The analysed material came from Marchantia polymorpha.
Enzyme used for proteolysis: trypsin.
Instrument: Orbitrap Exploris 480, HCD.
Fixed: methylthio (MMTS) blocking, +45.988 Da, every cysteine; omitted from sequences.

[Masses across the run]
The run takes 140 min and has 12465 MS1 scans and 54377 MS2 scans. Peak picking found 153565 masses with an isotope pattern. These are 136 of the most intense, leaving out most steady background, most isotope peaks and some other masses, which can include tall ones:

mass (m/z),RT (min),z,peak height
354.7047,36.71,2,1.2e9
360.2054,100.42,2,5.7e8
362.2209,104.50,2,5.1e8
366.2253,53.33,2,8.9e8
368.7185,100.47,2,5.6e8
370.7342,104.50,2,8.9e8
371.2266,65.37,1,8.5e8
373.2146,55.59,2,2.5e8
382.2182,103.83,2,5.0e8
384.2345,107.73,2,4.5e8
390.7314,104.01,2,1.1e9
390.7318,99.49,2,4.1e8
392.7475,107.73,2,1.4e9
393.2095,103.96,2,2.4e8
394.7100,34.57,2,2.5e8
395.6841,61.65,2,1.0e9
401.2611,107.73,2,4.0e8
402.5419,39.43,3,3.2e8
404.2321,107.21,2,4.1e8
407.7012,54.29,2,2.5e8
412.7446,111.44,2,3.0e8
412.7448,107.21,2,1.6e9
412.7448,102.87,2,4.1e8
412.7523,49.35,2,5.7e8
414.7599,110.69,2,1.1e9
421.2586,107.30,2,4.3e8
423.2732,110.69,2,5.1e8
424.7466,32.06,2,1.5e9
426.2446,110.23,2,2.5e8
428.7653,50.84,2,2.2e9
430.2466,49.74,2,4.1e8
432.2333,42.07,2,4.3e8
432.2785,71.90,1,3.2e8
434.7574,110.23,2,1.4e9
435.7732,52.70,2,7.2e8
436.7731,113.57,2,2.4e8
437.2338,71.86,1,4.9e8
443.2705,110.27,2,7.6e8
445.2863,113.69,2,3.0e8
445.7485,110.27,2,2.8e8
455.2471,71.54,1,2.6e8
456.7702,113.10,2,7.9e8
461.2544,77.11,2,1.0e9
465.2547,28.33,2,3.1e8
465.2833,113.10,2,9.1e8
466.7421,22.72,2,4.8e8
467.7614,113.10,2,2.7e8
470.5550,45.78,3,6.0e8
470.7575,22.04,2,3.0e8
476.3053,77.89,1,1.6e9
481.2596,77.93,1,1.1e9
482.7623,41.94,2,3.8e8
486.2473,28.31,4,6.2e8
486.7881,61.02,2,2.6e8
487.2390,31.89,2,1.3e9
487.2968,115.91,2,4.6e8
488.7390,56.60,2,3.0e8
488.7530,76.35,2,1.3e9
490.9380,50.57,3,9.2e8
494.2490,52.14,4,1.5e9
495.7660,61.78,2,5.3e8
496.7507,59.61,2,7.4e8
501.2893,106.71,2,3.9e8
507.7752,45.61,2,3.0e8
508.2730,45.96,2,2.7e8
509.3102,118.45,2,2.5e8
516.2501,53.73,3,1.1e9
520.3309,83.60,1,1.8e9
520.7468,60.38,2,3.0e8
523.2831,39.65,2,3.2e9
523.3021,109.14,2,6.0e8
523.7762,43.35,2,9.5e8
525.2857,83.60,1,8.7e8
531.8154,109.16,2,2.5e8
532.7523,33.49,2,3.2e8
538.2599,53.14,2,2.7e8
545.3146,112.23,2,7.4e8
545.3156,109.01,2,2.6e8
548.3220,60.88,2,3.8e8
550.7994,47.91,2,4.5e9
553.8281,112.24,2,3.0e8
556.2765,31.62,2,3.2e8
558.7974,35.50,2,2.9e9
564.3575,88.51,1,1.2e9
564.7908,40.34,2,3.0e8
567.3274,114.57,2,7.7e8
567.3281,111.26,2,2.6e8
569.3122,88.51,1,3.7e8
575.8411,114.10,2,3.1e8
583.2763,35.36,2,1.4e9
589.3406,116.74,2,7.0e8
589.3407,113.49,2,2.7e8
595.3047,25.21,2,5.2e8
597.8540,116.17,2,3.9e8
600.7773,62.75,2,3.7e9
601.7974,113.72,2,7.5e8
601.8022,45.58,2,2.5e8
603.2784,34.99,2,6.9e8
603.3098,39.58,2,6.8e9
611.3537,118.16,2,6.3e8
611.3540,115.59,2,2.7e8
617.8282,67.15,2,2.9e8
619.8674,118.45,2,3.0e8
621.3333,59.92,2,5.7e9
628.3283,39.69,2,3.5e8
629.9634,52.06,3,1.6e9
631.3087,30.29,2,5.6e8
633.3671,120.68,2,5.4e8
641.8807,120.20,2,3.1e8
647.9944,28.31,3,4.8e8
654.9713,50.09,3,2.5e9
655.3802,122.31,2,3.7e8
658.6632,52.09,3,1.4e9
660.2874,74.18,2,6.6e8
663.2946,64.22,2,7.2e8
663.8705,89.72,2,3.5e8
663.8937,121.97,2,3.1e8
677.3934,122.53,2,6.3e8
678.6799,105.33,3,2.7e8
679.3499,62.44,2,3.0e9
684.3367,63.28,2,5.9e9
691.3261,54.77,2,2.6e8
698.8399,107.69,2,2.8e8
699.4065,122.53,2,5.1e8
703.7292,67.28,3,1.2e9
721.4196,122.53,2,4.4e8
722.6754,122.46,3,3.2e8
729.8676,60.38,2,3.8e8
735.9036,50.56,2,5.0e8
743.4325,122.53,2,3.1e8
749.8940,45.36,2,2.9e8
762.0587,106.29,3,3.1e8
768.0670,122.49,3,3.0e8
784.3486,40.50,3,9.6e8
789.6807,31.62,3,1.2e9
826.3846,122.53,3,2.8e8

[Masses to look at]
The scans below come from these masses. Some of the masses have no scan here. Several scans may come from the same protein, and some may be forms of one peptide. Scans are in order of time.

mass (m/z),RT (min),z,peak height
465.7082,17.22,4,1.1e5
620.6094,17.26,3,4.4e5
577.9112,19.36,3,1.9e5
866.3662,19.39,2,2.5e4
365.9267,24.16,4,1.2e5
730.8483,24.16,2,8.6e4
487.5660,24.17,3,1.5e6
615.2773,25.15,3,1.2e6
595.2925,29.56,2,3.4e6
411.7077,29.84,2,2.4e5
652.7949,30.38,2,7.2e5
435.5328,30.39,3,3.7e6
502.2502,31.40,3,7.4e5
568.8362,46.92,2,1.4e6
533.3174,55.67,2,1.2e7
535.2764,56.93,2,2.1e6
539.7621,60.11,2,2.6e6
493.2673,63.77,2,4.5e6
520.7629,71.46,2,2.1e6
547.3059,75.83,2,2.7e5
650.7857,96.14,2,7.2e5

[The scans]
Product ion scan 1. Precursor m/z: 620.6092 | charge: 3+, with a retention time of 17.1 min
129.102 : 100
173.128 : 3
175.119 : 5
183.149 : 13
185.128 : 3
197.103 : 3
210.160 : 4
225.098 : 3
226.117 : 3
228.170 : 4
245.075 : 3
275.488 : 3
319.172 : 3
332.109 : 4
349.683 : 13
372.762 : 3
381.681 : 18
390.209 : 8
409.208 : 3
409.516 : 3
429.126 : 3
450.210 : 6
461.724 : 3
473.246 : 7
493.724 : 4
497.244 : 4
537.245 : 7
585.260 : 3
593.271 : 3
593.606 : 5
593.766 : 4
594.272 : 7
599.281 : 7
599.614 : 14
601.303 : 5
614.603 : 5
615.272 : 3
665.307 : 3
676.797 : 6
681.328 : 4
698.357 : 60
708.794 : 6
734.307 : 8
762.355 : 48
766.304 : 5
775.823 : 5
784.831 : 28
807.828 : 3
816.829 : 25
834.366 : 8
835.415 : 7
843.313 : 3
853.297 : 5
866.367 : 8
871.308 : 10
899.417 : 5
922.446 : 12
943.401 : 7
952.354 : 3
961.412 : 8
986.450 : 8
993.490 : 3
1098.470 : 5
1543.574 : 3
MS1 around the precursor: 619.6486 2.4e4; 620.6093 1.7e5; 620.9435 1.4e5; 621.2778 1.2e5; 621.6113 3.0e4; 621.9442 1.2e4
Proposed sequence: KVTDDDEASHPQM[+15.9949]AGSR (prob. 99%)
Source protein: Uncharacterized protein (AXG93_593s1040, A0A176WP54)
Assigned peaks: 175.119 is y1 | 319.172 is y3 | 390.209 is y4 | 537.245 is y5 | 665.307 is y6 | 762.355 is y7 | 381.681 is y7(2+) | 899.417 is y8 | 450.210 is y8(2+) | 986.450 is y9 | 493.724 is y9(2+) | 593.766 is y11(2+) | 708.794 is y13(2+) | 766.304 is y14(2+) | 816.829 is y15(2+) | 866.367 is y16(2+) | 228.170 is b2 | 961.412 is b9 | 1098.470 is b10 | 473.246 is y5-CH4SO | 601.303 is y6-CH4SO | 698.357 is y7-CH4SO | 349.683 is y7-CH4SO(2+) | 835.415 is y8-CH4SO | 922.446 is y9-CH4SO | 461.724 is y9-CH4SO(2+) | 993.490 is y10-CH4SO | 585.260 is y11-NH3(2+) | 676.797 is y13-CH4SO(2+) | 734.307 is y14-CH4SO(2+) | 784.831 is y15-CH4SO(2+) | 807.828 is y15-H2O(2+) | 834.366 is y16-CH4SO(2+) | 210.160 is b2-H2O | 943.401 is b9-H2O | 599.281 is precursor-CH4SO(3+) | 614.603 is precursor-H2O(3+) | 332.109 is int. TDD | 599.614 is precursor-CH4SO(3+) iso1

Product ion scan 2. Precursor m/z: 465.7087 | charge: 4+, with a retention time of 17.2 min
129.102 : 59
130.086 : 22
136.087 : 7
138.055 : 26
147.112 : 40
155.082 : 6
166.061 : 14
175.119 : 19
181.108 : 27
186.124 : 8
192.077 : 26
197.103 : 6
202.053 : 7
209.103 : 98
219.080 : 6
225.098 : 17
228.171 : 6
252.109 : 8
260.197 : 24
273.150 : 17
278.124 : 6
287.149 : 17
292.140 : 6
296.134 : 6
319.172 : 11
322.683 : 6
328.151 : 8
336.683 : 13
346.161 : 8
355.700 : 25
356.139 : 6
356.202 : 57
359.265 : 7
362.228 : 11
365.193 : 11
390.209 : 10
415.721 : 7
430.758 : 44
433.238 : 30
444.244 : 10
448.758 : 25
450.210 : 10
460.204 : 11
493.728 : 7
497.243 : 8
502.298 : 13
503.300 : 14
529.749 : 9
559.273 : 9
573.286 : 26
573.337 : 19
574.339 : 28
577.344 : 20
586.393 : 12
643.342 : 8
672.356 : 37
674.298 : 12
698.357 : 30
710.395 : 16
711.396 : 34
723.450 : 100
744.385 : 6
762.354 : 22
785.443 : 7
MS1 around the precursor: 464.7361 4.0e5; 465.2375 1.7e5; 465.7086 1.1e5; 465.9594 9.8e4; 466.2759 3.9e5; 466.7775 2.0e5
The same neutral mass as scan 1, at another charge and at about the same time. The peaks in common include that scan's b2, y1, y3, y4, y7, y8(2+) and y9(2+).
Proposed sequence: KVTDDDEASHPQM[+15.9949]AGSR (prob. 90%)
Source protein: Uncharacterized protein (AXG93_593s1040, A0A176WP54)
Assigned peaks: 175.119 is y1 | 319.172 is y3 | 390.209 is y4 | 762.354 is y7 | 450.210 is y8(2+) | 493.728 is y9(2+) | 228.171 is b2 | 444.244 is b4 | 559.273 is b5 | 674.298 is b6 | 698.357 is y7-CH4SO
Looks chimeric with: AHHNIVLK/2 at m/z 466.28, with 147.112 is y1 | 209.103 is b2 | 260.197 is y2 | 346.161 is b3 | 359.265 is y3 | 460.204 is b4 | 573.286 is b5 | 586.393 is y5 | 672.356 is b6 | 723.450 is y6 | 785.443 is b7

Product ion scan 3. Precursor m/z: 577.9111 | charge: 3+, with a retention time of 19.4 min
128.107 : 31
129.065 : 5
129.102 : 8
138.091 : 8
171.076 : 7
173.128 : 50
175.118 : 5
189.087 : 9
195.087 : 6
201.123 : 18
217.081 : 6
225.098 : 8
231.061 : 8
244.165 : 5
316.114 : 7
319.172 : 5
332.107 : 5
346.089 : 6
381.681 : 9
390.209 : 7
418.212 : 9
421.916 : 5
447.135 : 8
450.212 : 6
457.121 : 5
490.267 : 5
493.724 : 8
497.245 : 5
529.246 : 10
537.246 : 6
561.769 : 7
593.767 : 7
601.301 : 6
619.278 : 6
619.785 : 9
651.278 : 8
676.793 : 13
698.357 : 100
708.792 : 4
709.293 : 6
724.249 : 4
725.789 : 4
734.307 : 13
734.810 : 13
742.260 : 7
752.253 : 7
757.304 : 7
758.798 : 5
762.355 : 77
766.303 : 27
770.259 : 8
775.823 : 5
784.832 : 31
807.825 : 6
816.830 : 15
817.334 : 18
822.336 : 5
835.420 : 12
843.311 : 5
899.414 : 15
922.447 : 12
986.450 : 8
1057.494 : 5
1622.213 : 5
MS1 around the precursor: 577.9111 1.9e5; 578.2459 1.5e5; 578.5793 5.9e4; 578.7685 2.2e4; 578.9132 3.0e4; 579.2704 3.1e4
Against scan 2, the neutral mass is about 128.09 Da lighter. Recurring here: that scan's y1, y3, y4, y7, y8(2+) and y9(2+).
Proposed sequence: VTDDDEASHPQM[+15.9949]AGSR (prob. 99%)
Source protein: Uncharacterized protein (AXG93_593s1040, A0A176WP54)
Assigned peaks: 175.118 is y1 | 319.172 is y3 | 390.209 is y4 | 537.246 is y5 | 762.355 is y7 | 381.681 is y7(2+) | 899.414 is y8 | 450.212 is y8(2+) | 986.450 is y9 | 493.724 is y9(2+) | 1057.494 is y10 | 529.246 is y10(2+) | 593.767 is y11(2+) | 651.278 is y12(2+) | 708.792 is y13(2+) | 766.303 is y14(2+) | 816.830 is y15(2+) | 201.123 is b2 | 601.301 is y6-CH4SO | 698.357 is y7-CH4SO | 835.420 is y8-CH4SO | 418.212 is y8-CH4SO(2+) | 922.447 is y9-CH4SO | 497.245 is y10-CH4SO(2+) | 561.769 is y11-CH4SO(2+) | 619.278 is y12-CH4SO(2+) | 676.793 is y13-CH4SO(2+) | 734.307 is y14-CH4SO(2+) | 757.304 is y14-H2O(2+) | 784.832 is y15-CH4SO(2+) | 807.825 is y15-H2O(2+) | 173.128 is a2 | 316.114 is int. DEA | 332.107 is int. TDD | 346.089 is int. DDD | 447.135 is int. TDDD | 619.785 is y12-CH4SO(2+) iso1 | 709.293 is y13(2+) iso1 | 734.810 is y14-CH4SO(2+) iso1 | 817.334 is y15(2+) iso1

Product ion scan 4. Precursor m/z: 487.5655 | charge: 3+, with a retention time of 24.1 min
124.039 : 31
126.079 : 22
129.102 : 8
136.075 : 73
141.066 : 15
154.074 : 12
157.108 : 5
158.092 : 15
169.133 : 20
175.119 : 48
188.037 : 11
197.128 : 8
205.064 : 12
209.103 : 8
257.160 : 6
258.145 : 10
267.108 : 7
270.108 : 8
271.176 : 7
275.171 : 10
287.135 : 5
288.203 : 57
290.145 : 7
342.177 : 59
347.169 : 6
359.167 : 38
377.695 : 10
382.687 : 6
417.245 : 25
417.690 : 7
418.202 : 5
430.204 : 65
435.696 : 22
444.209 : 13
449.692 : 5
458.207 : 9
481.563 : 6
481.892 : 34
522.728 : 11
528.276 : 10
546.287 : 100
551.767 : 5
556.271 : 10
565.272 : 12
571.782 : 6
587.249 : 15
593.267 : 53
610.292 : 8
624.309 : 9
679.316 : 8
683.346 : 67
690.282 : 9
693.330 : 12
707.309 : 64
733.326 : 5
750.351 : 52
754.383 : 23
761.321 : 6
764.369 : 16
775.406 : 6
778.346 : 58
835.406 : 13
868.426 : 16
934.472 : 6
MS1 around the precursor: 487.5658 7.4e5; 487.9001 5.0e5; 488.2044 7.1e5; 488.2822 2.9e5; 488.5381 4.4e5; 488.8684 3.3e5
Proposed sequence: RSDAYNAHEEIR (prob. 99%)
Source protein: Uncharacterized protein (AXG93_593s1040, A0A176WP54)
Assigned peaks: 175.119 is y1 | 288.203 is y2 | 417.245 is y3 | 546.287 is y4 | 683.346 is y5 | 342.177 is y5(2+) | 754.383 is y6 | 377.695 is y6(2+) | 868.426 is y7 | 551.767 is y9(2+) | 359.167 is b3 | 430.204 is b4 | 593.267 is b5 | 707.309 is b6 | 778.346 is b7 | 458.207 is b8(2+) | 522.728 is b9(2+) | 587.249 is b10(2+) | 157.108 is y1-H2O | 158.092 is y1-NH3 | 271.176 is y2-NH3 | 528.276 is y4-H2O | 690.282 is b6-NH3 | 761.321 is b7-NH3 | 449.692 is b8-NH3(2+) | 565.272 is a5 | 679.316 is a6 | 750.351 is a7 | 481.563 is precursor-H2O(3+) | 481.892 is precursor-NH3(3+) | 209.103 is int. AH | 267.108 is int. HE | 136.075 is imm. Y

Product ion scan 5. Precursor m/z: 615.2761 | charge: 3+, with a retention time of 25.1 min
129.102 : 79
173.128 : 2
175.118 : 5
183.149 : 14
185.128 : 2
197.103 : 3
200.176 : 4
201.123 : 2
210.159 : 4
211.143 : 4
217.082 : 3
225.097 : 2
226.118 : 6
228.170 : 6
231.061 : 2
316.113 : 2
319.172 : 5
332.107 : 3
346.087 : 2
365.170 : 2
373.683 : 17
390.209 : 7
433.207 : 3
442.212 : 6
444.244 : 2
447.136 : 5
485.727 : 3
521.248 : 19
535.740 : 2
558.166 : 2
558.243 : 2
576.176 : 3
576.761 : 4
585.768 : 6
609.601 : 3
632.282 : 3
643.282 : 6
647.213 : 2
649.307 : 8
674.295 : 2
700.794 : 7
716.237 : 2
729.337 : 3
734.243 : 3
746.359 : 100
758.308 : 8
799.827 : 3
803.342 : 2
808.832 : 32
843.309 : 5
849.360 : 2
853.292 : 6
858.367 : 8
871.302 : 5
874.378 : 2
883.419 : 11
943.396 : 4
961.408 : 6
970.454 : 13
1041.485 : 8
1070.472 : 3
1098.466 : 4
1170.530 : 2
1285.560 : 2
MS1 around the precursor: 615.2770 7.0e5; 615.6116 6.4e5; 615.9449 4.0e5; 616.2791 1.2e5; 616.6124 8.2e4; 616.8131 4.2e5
Compared with scan 2, this peptide measures about 16.00 Da lighter. The peaks in common include that scan's b2, b4, b6, y1, y3 and y4. Shifted by that mass, divided by the ion's charge: scan 2's y7 to 746.359, y8(2+) to 442.212, y9(2+) to 485.727.
Proposed sequence: KVTDDDEASHPQMAGSR (prob. 99%)
Source protein: Uncharacterized protein (AXG93_593s1040, A0A176WP54)
Assigned peaks: 175.118 is y1 | 319.172 is y3 | 390.209 is y4 | 521.248 is y5 | 649.307 is y6 | 746.359 is y7 | 373.683 is y7(2+) | 883.419 is y8 | 442.212 is y8(2+) | 970.454 is y9 | 485.727 is y9(2+) | 1041.485 is y10 | 1170.530 is y11 | 585.768 is y11(2+) | 1285.560 is y12 | 643.282 is y12(2+) | 700.794 is y13(2+) | 758.308 is y14(2+) | 808.832 is y15(2+) | 858.367 is y16(2+) | 228.170 is b2 | 444.244 is b4 | 674.295 is b6 | 803.342 is b7 | 874.378 is b8 | 961.408 is b9 | 1098.466 is b10 | 632.282 is y6-NH3 | 729.337 is y7-NH3 | 365.170 is y7-NH3(2+) | 433.207 is y8-H2O(2+) | 576.761 is y11-H2O(2+) | 799.827 is y15-H2O(2+) | 849.360 is y16-H2O(2+) | 210.159 is b2-H2O | 211.143 is b2-NH3 | 943.396 is b9-H2O | 200.176 is a2 | 1070.472 is a10 | 609.601 is precursor-NH3(3+) | 173.128 is int. VT-CO | 197.103 is int. SH-CO | 201.123 is int. VT | 217.082 is int. TD | 225.097 is int. SH | 226.118 is int. PQ | 231.061 is int. DD | 316.113 is int. DEA | 332.107 is int. TDD | 346.087 is int. DDD | 447.136 is int. TDDD

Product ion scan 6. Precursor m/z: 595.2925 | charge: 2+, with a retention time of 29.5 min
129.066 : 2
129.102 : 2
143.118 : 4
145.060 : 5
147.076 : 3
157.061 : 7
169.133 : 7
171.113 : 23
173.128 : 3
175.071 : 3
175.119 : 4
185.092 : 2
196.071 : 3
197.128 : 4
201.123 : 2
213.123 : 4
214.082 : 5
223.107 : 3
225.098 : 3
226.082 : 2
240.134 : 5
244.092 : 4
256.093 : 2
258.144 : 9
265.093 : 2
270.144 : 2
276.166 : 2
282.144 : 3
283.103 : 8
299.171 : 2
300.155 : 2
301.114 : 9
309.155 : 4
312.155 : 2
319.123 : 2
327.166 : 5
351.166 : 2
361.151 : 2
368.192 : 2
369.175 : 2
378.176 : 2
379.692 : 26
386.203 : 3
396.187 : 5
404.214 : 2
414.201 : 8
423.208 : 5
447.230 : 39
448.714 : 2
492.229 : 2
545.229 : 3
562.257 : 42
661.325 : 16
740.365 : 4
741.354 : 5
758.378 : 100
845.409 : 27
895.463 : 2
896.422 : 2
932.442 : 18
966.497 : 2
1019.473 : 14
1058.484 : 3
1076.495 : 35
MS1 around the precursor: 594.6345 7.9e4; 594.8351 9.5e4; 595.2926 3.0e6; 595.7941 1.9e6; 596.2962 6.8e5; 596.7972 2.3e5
Proposed sequence: IGSSSPVN[+0.9840]GNTR (prob. 99%)
Source protein: Uncharacterized protein (AXG93_593s1040, A0A176WP54)
Assigned peaks: 175.119 is y1 | 276.166 is y2 | 447.230 is y4 | 562.257 is y5 | 661.325 is y6 | 758.378 is y7 | 379.692 is y7(2+) | 845.409 is y8 | 423.208 is y8(2+) | 932.442 is y9 | 1019.473 is y10 | 1076.495 is y11 | 171.113 is b2 | 258.144 is b3 | 545.229 is y5-NH3 | 740.365 is y7-H2O | 741.354 is y7-NH3 | 1058.484 is y11-H2O | 240.134 is b3-H2O | 327.166 is b4-H2O | 414.201 is b5-H2O | 143.118 is a2 | 145.060 is int. GS | 147.076 is int. SS-CO | 157.061 is int. SS-H2O | 169.133 is int. PV-CO | 175.071 is int. SS | 185.092 is int. SP | 197.128 is int. PV | 312.155 is int. PVN[+0.9840] | 319.123 is int. GSSS | 369.175 is int. PVN[+0.9840]G

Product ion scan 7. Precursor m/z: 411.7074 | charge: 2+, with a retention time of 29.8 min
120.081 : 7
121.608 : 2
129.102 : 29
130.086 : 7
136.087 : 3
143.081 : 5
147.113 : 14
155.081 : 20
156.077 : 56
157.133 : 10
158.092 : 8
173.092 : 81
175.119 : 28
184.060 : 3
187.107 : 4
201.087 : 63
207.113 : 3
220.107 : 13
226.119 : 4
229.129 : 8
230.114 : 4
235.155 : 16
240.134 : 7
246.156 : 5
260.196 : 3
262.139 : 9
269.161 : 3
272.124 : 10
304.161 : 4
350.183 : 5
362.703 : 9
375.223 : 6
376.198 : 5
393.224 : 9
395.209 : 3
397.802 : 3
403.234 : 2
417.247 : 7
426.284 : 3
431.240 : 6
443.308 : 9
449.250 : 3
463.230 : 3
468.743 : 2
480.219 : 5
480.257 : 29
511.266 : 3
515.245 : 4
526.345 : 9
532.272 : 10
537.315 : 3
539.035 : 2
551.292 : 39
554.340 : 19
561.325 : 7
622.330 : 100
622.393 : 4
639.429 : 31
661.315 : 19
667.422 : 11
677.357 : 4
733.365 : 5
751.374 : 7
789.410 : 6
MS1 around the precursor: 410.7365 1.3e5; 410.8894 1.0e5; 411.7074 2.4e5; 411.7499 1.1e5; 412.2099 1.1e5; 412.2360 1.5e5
Proposed sequence: AEAASFAR (prob. 99%)
Source protein: Uncharacterized protein (AXG93_593s1040, A0A176WP54)
Assigned peaks: 175.119 is y1 | 246.156 is y2 | 393.224 is y3 | 480.257 is y4 | 551.292 is y5 | 622.330 is y6 | 751.374 is y7 | 201.087 is b2 | 272.124 is b3 | 158.092 is y1-NH3 | 229.129 is y2-NH3 | 463.230 is y4-NH3 | 733.365 is y7-H2O | 173.092 is a2 | 143.081 is int. AA | 230.114 is int. AAS | 120.081 is imm. F

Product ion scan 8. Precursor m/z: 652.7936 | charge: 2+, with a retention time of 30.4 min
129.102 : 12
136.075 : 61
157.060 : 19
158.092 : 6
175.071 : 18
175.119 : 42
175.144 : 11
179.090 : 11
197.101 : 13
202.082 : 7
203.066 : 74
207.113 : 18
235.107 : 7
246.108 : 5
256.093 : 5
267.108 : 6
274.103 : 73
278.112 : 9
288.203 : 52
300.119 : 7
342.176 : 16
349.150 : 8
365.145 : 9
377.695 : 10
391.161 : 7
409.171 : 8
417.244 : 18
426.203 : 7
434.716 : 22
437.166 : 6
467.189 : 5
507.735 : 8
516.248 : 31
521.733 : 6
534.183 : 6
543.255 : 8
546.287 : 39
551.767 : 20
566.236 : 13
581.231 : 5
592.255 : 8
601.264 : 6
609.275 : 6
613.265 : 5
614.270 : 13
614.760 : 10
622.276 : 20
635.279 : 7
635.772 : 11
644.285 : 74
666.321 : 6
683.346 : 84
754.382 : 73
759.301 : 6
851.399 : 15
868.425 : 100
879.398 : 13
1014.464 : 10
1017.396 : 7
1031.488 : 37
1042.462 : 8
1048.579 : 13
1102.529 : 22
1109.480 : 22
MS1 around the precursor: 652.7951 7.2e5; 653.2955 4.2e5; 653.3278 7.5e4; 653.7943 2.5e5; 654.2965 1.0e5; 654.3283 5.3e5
Against scan 4, this peptide measures about 156.10 Da lighter. Recurring here: scan 4's y3, y4, y5, y5(2+), y6, y6(2+), y7 and y9(2+). Shifted by that mass: that scan's b3 to 203.066 (b2 here), b4 to 274.103 (b3 here), b5 to 437.166 (b4 here).
Proposed sequence: SDAYNAHEEIR (prob. 99%)
Source protein: Uncharacterized protein (AXG93_593s1040, A0A176WP54)
Assigned peaks: 175.119 is y1 | 288.203 is y2 | 417.244 is y3 | 546.287 is y4 | 683.346 is y5 | 342.176 is y5(2+) | 754.382 is y6 | 377.695 is y6(2+) | 868.425 is y7 | 434.716 is y7(2+) | 1031.488 is y8 | 516.248 is y8(2+) | 1102.529 is y9 | 551.767 is y9(2+) | 609.275 is y10(2+) | 203.066 is b2 | 274.103 is b3 | 437.166 is b4 | 759.301 is b7 | 1017.396 is b9 | 158.092 is y1-NH3 | 666.321 is y5-NH3 | 851.399 is y7-NH3 | 426.203 is y7-NH3(2+) | 1014.464 is y8-NH3 | 507.735 is y8-NH3(2+) | 543.255 is y9-NH3(2+) | 256.093 is b3-H2O | 534.183 is b5-NH3 | 175.071 is a2 | 246.108 is a3 | 409.171 is a4 | 644.285 is precursor-NH3(2+) | 207.113 is int. AY-CO | 235.107 is int. AY | 267.108 is int. HE | 278.112 is int. YN | 349.150 is int. AYN | 467.189 is int. AHEE | 136.075 is imm. Y

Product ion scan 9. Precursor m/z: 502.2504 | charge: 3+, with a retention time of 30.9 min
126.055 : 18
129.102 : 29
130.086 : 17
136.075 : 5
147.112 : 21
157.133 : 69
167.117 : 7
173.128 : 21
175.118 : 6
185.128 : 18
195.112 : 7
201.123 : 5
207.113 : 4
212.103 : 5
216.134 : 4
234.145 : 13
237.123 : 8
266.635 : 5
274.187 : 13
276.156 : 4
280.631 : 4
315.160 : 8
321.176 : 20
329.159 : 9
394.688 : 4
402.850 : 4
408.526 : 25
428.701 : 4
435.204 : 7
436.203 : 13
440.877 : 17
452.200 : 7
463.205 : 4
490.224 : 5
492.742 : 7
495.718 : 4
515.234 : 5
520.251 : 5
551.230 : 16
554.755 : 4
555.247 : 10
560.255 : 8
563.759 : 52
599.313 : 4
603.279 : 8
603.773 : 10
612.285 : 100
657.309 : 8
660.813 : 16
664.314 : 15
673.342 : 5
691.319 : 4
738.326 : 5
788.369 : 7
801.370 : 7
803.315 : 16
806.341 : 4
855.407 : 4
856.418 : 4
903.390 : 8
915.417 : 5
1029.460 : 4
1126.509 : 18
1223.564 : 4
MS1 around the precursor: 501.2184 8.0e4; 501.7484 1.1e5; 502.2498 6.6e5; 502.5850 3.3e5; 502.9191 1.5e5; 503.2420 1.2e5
Proposed sequence: ALPPPNNHIDDSSK (prob. 99%)
Source protein: Uncharacterized protein (AXG93_593s1040, A0A176WP54)
Assigned peaks: 147.112 is y1 | 234.145 is y2 | 321.176 is y3 | 436.203 is y4 | 551.230 is y5 | 664.314 is y6 | 801.370 is y7 | 915.417 is y8 | 1029.460 is y9 | 515.234 is y9(2+) | 1126.509 is y10 | 563.759 is y10(2+) | 1223.564 is y11 | 612.285 is y11(2+) | 408.526 is y11(3+) | 660.813 is y12(2+) | 440.877 is y12(3+) | 185.128 is b2 | 129.102 is y1-H2O | 130.086 is y1-NH3 | 216.134 is y2-H2O | 554.755 is y10-H2O(2+) | 555.247 is y10-NH3(2+) | 603.279 is y11-H2O(2+) | 603.773 is y11-NH3(2+) | 167.117 is b2-H2O | 157.133 is a2 | 195.112 is int. PP | 212.103 is int. PN | 463.205 is int. PNNH | 520.251 is int. PPPNN | 560.255 is int. PPNNH | 657.309 is int. PPPNNH | 673.342 is int. PPNNHI | 691.319 is int. PNNHID

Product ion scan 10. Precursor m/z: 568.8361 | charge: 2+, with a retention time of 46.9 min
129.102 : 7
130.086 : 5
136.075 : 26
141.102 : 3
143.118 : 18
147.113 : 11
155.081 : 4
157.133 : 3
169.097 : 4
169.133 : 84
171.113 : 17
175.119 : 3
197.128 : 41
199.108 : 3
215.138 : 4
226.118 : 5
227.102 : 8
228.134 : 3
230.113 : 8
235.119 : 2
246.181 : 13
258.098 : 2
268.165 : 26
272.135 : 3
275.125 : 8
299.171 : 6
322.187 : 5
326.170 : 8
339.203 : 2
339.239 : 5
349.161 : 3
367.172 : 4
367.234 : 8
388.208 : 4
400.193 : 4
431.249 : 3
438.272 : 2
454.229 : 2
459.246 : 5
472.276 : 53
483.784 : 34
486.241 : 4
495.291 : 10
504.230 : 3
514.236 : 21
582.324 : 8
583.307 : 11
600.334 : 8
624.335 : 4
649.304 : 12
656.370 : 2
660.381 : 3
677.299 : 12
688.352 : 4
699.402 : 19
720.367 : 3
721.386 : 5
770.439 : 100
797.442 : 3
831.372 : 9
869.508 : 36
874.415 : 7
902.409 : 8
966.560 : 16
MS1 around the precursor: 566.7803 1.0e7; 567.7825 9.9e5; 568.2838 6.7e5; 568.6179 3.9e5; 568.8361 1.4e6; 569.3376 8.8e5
Proposed sequence: VAPVAVQPEVK (prob. 99%)
Source protein: Small ribosomal subunit protein uS7 domain-containing protein (AXG93_1550s1160, A0A176WQ19)
Assigned peaks: 147.113 is y1 | 246.181 is y2 | 472.276 is y4 | 600.334 is y5 | 699.402 is y6 | 770.439 is y7 | 869.508 is y8 | 966.560 is y9 | 483.784 is y9(2+) | 171.113 is b2 | 268.165 is b3 | 367.234 is b4 | 438.272 is b5 | 129.102 is y1-H2O | 130.086 is y1-NH3 | 582.324 is y5-H2O | 583.307 is y5-NH3 | 143.118 is a2 | 339.239 is a4 | 141.102 is int. AP-CO | 169.097 is int. AP | 169.133 is int. PV-CO | 197.128 is int. PV | 199.108 is int. PE-CO | 226.118 is int. QP | 227.102 is int. PE | 228.134 is int. VQ | 299.171 is int. AVQ | 326.170 is int. PEV | 339.203 is int. APVA | 454.229 is int. VQPE | 495.291 is int. PVAVQ

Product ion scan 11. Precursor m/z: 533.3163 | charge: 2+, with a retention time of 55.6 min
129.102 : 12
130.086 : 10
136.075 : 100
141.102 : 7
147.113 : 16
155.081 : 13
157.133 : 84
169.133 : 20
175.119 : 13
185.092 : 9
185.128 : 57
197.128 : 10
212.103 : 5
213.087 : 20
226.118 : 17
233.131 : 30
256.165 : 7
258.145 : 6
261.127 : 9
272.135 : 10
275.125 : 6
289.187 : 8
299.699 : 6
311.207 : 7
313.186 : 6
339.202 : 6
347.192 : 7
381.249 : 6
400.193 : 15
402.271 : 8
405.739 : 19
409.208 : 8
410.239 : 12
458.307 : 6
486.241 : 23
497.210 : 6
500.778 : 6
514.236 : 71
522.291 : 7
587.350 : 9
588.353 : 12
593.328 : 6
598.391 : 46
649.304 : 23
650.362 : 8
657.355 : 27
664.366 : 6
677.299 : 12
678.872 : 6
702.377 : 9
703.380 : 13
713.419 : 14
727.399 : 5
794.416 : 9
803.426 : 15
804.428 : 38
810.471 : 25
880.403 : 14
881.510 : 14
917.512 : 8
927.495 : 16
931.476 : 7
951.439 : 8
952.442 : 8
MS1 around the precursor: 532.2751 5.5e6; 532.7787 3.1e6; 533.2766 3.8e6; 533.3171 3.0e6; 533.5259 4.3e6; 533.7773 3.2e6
Proposed sequence: AIAPDPVIAAK (prob. 95%)
Source protein: Uncharacterized protein (AXG93_593s1040, A0A176WP54)
Assigned peaks: 147.113 is y1 | 289.187 is y3 | 402.271 is y4 | 598.391 is y6 | 299.699 is y6(2+) | 713.419 is y7 | 810.471 is y8 | 405.739 is y8(2+) | 881.510 is y9 | 185.128 is b2 | 256.165 is b3 | 664.366 is b7 | 129.102 is y1-H2O | 130.086 is y1-NH3 | 157.133 is a2 | 381.249 is int. PVIA | 409.208 is int. PDPV | 522.291 is int. PDPVI | 593.328 is int. PDPVIA
Looks chimeric with: RDQNYPGAIAIHHPNVAEK/4 at m/z 533.27, with 272.135 is b2 | 347.192 is y3 | 400.193 is b3 | 514.236 is b4 | 657.355 is y6 | 677.299 is b5 | 794.416 is y7 | 931.476 is y8

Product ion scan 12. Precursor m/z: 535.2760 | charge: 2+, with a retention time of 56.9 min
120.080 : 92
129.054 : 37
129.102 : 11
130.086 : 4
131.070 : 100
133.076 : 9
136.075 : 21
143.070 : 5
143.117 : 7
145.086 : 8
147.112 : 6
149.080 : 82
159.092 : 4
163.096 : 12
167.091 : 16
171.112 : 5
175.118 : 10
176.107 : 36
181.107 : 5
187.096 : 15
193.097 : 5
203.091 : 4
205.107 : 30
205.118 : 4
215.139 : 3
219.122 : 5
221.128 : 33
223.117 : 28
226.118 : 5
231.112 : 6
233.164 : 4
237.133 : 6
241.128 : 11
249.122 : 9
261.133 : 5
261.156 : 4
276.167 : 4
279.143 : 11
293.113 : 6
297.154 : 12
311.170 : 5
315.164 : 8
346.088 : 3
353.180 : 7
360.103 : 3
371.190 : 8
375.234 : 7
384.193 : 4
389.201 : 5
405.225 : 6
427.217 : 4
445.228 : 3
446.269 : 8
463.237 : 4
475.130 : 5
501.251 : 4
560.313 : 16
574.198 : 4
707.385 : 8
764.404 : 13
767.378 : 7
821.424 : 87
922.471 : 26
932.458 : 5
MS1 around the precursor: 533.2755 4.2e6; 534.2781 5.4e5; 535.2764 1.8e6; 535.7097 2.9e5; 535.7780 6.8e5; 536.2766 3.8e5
Proposed sequence: FTGGFNAVTR (prob. 99%)
Source protein: Uncharacterized protein (AXG93_593s1040, A0A176WP54)
Assigned peaks: 175.118 is y1 | 276.167 is y2 | 375.234 is y3 | 446.269 is y4 | 560.313 is y5 | 707.385 is y6 | 764.404 is y7 | 821.424 is y8 | 922.471 is y9 | 249.122 is b2 | 231.112 is b2-H2O | 221.128 is a2 | 120.080 is imm. F

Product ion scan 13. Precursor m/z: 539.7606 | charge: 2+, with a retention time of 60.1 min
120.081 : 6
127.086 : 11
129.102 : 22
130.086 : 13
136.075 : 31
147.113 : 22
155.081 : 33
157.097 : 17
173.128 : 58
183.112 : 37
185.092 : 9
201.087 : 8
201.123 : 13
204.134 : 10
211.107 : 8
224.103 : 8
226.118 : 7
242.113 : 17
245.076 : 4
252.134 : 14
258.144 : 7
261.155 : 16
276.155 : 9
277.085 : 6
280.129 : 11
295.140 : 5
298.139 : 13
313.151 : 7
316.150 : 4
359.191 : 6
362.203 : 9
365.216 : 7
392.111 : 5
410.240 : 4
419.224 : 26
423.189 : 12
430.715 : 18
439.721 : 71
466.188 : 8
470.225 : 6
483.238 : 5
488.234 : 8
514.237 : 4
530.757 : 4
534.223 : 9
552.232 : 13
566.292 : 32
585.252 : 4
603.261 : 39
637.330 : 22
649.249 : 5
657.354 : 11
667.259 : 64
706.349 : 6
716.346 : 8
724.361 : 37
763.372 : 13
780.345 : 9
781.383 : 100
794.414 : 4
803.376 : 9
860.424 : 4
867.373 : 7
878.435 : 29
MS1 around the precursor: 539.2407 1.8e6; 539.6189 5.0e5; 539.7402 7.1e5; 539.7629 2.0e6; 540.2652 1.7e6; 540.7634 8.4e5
Proposed sequence: [+42.0106]-ASPGSAFGTGGK (prob. 99%)
Source protein: Uncharacterized protein (AXG93_593s1040, A0A176WP54)
Assigned peaks: 147.113 is y1 | 204.134 is y2 | 261.155 is y3 | 362.203 is y4 | 419.224 is y5 | 566.292 is y6 | 637.330 is y7 | 724.361 is y8 | 781.383 is y9 | 878.435 is y10 | 439.721 is y10(2+) | 483.238 is y11(2+) | 201.087 is b2 | 298.139 is b3 | 129.102 is y1-H2O | 130.086 is y1-NH3 | 706.349 is y8-H2O | 763.372 is y9-H2O | 860.424 is y10-H2O | 430.715 is y10-H2O(2+) | 280.129 is b3-H2O | 530.757 is precursor-H2O(2+) | 127.086 is int. PG-CO | 155.081 is int. PG | 157.097 is int. SP-CO | 185.092 is int. SP | 224.103 is int. SPG-H2O | 242.113 is int. SPG | 313.151 is int. PGSA | 120.081 is imm. F

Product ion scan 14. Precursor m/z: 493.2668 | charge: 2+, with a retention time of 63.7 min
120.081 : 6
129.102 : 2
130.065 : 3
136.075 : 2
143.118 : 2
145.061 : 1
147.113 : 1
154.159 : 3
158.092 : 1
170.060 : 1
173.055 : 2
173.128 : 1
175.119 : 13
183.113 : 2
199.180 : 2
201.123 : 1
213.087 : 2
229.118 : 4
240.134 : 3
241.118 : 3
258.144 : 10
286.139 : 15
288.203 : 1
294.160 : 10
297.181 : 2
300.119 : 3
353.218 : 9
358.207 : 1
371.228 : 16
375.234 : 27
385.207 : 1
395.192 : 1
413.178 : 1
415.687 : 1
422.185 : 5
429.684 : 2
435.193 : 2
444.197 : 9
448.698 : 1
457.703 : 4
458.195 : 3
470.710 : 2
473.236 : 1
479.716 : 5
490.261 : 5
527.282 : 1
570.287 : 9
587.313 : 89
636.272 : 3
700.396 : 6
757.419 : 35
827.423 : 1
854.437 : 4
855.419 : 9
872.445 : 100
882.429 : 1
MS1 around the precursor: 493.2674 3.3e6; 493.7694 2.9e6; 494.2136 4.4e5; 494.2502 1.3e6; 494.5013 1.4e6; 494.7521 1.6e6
Proposed sequence: IN[+0.9840]GLPDSIR (prob. 99%)
Source protein: Uncharacterized protein (AXG93_593s1040, A0A176WP54)
Assigned peaks: 175.119 is y1 | 288.203 is y2 | 375.234 is y3 | 490.261 is y4 | 587.313 is y5 | 294.160 is y5(2+) | 700.396 is y6 | 757.419 is y7 | 872.445 is y8 | 229.118 is b2 | 286.139 is b3 | 158.092 is y1-NH3 | 358.207 is y3-NH3 | 473.236 is y4-NH3 | 570.287 is y5-NH3 | 854.437 is y8-H2O | 855.419 is y8-NH3 | 201.123 is a2 | 258.144 is a3 | 145.061 is int. N[+0.9840]G-CO | 173.055 is int. N[+0.9840]G | 213.087 is int. PD | 300.119 is int. PDS

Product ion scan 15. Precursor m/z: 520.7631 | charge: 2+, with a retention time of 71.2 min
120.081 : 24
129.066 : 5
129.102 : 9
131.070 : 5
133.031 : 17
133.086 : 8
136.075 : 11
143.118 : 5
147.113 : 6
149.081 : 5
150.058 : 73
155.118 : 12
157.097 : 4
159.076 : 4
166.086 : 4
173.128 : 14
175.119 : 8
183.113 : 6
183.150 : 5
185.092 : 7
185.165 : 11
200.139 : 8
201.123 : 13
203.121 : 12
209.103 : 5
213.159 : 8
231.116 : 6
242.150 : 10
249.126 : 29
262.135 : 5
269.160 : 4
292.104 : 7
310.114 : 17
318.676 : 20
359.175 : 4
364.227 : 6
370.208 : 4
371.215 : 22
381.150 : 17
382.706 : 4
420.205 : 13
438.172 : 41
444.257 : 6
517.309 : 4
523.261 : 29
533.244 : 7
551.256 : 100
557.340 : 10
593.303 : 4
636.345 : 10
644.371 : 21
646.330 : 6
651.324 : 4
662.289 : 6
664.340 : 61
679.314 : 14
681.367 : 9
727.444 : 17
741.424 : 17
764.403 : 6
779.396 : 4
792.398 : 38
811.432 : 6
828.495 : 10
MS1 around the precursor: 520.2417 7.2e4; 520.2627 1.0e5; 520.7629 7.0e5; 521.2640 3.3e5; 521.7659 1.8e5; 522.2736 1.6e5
Proposed sequence: GDHAGIIQVM (prob. 99%)
Source protein: Uncharacterized protein (AXG93_593s1040, A0A176WP54)
Assigned peaks: 150.058 is y1 | 249.126 is y2 | 310.114 is b3 | 381.150 is b4 | 438.172 is b5 | 551.256 is b6 | 664.340 is b7 | 792.398 is b8 | 231.116 is y2-H2O | 359.175 is y3-H2O | 292.104 is b3-H2O | 533.244 is b6-H2O | 646.330 is b7-H2O | 523.261 is a6 | 636.345 is a7 | 764.403 is a8 | 129.066 is int. AG | 209.103 is int. HA | 242.150 is int. IQ

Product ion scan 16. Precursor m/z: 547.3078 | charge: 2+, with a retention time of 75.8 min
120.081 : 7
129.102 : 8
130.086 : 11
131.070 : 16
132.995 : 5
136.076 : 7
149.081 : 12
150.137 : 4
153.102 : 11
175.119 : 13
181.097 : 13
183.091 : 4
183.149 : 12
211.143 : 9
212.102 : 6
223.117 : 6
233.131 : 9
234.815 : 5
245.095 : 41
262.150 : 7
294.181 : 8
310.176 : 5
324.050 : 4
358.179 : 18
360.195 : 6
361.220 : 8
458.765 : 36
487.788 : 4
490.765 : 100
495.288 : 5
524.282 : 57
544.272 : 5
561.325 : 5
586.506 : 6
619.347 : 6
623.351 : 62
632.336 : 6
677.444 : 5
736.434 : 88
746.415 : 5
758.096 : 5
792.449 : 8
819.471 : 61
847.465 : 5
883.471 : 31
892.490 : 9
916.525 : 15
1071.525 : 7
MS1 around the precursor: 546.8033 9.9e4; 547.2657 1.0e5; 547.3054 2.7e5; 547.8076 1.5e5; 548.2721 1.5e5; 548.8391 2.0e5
Proposed sequence: LPM[+15.9949]LVYVSR (prob. 99%)
Source protein: Uncharacterized protein (AXG93_593s1040, A0A176WP54)
Assigned peaks: 175.119 is y1 | 262.150 is y2 | 361.220 is y3 | 524.282 is y4 | 623.351 is y5 | 736.434 is y6 | 883.471 is y7 | 490.765 is y8(2+) | 211.143 is b2 | 358.179 is b3 | 819.471 is y7-CH4SO | 916.525 is y8-CH4SO | 458.765 is y8-CH4SO(2+) | 294.181 is b3-CH4SO | 183.149 is a2 | 245.095 is int. PM[+15.9949] | 360.195 is int. M[+15.9949]LV | 136.076 is imm. Y

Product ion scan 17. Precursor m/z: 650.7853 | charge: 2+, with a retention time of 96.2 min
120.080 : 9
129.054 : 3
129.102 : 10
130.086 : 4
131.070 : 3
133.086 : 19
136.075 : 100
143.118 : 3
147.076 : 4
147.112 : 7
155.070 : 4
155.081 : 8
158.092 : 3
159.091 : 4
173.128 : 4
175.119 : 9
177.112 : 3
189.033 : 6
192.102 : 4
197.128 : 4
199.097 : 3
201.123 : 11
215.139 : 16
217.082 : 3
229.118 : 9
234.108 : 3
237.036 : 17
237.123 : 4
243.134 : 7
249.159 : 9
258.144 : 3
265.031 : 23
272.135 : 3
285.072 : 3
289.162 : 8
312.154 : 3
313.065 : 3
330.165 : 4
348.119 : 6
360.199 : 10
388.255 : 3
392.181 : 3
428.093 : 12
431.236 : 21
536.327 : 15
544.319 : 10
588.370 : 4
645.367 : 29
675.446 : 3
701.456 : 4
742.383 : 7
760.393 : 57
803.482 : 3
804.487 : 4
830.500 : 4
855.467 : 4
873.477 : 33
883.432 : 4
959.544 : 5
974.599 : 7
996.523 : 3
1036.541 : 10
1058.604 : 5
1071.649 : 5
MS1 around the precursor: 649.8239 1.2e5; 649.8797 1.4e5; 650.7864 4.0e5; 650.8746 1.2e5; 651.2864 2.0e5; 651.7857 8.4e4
Proposed sequence: DCYLDTLAAGGR (prob. 99%)
Source protein: Uncharacterized protein (AXG93_593s1040, A0A176WP54)
Assigned peaks: 175.119 is y1 | 289.162 is y3 | 360.199 is y4 | 431.236 is y5 | 544.319 is y6 | 645.367 is y7 | 760.393 is y8 | 873.477 is y9 | 1036.541 is y10 | 265.031 is b2 | 428.093 is b3 | 158.092 is y1-NH3 | 272.135 is y3-NH3 | 742.383 is y8-H2O | 855.467 is y9-H2O | 237.036 is a2 | 197.128 is int. TL-H2O | 201.123 is int. LD-CO | 215.139 is int. TL | 217.082 is int. DT | 229.118 is int. LD | 285.072 is int. CY-CO | 312.154 is int. LDT-H2O | 313.065 is int. CY | 330.165 is int. LDT | 392.181 is int. YLD | 136.075 is imm. Y

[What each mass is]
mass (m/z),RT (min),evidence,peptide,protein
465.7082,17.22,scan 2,KVTDDDEASHPQM[+15.9949]AGSR,Uncharacterized protein (A0A176WP54)
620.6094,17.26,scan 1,KVTDDDEASHPQM[+15.9949]AGSR,Uncharacterized protein (A0A176WP54)
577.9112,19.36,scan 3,VTDDDEASHPQM[+15.9949]AGSR,Uncharacterized protein (A0A176WP54)
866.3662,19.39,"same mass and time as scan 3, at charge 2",VTDDDEASHPQM[+15.9949]AGSR,Uncharacterized protein (A0A176WP54)
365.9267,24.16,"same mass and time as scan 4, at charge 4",RSDAYNAHEEIR,Uncharacterized protein (A0A176WP54)
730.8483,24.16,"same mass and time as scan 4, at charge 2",RSDAYNAHEEIR,Uncharacterized protein (A0A176WP54)
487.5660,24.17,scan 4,RSDAYNAHEEIR,Uncharacterized protein (A0A176WP54)
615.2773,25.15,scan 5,KVTDDDEASHPQMAGSR,Uncharacterized protein (A0A176WP54)
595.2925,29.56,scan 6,IGSSSPVN[+0.9840]GNTR,Uncharacterized protein (A0A176WP54)
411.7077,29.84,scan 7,AEAASFAR,Uncharacterized protein (A0A176WP54)
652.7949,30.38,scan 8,SDAYNAHEEIR,Uncharacterized protein (A0A176WP54)
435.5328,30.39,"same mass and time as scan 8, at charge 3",SDAYNAHEEIR,Uncharacterized protein (A0A176WP54)
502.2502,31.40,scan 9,ALPPPNNHIDDSSK,Uncharacterized protein (A0A176WP54)
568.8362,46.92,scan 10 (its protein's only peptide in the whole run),VAPVAVQPEVK,Small ribosomal subunit protein uS7 domain-containing protein (A0A176WQ19) (rests on one peptide)
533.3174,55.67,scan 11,AIAPDPVIAAK,Uncharacterized protein (A0A176WP54)
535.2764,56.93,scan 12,FTGGFNAVTR,Uncharacterized protein (A0A176WP54)
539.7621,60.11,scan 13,[+42.0106]-ASPGSAFGTGGK,Uncharacterized protein (A0A176WP54)
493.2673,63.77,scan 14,IN[+0.9840]GLPDSIR,Uncharacterized protein (A0A176WP54)
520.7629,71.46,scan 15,GDHAGIIQVM,Uncharacterized protein (A0A176WP54)
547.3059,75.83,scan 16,LPM[+15.9949]LVYVSR,Uncharacterized protein (A0A176WP54)
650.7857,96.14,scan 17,DCYLDTLAAGGR,Uncharacterized protein (A0A176WP54)

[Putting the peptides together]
- Scans 1, 2, 3, 4, 5, 6, 7, 8, 9, 11, 12, 13, 14, 15, 16 and 17: 14 peptides of Uncharacterized protein (AXG93_593s1040, A0A176WP54). These scans cover residues 2-13, 30-41, 93-103, 114-123, 129-145, 179-190, 218-231, 462-469, 522-530, 532-543, 587-596 and 624-632 of its 1183 residues.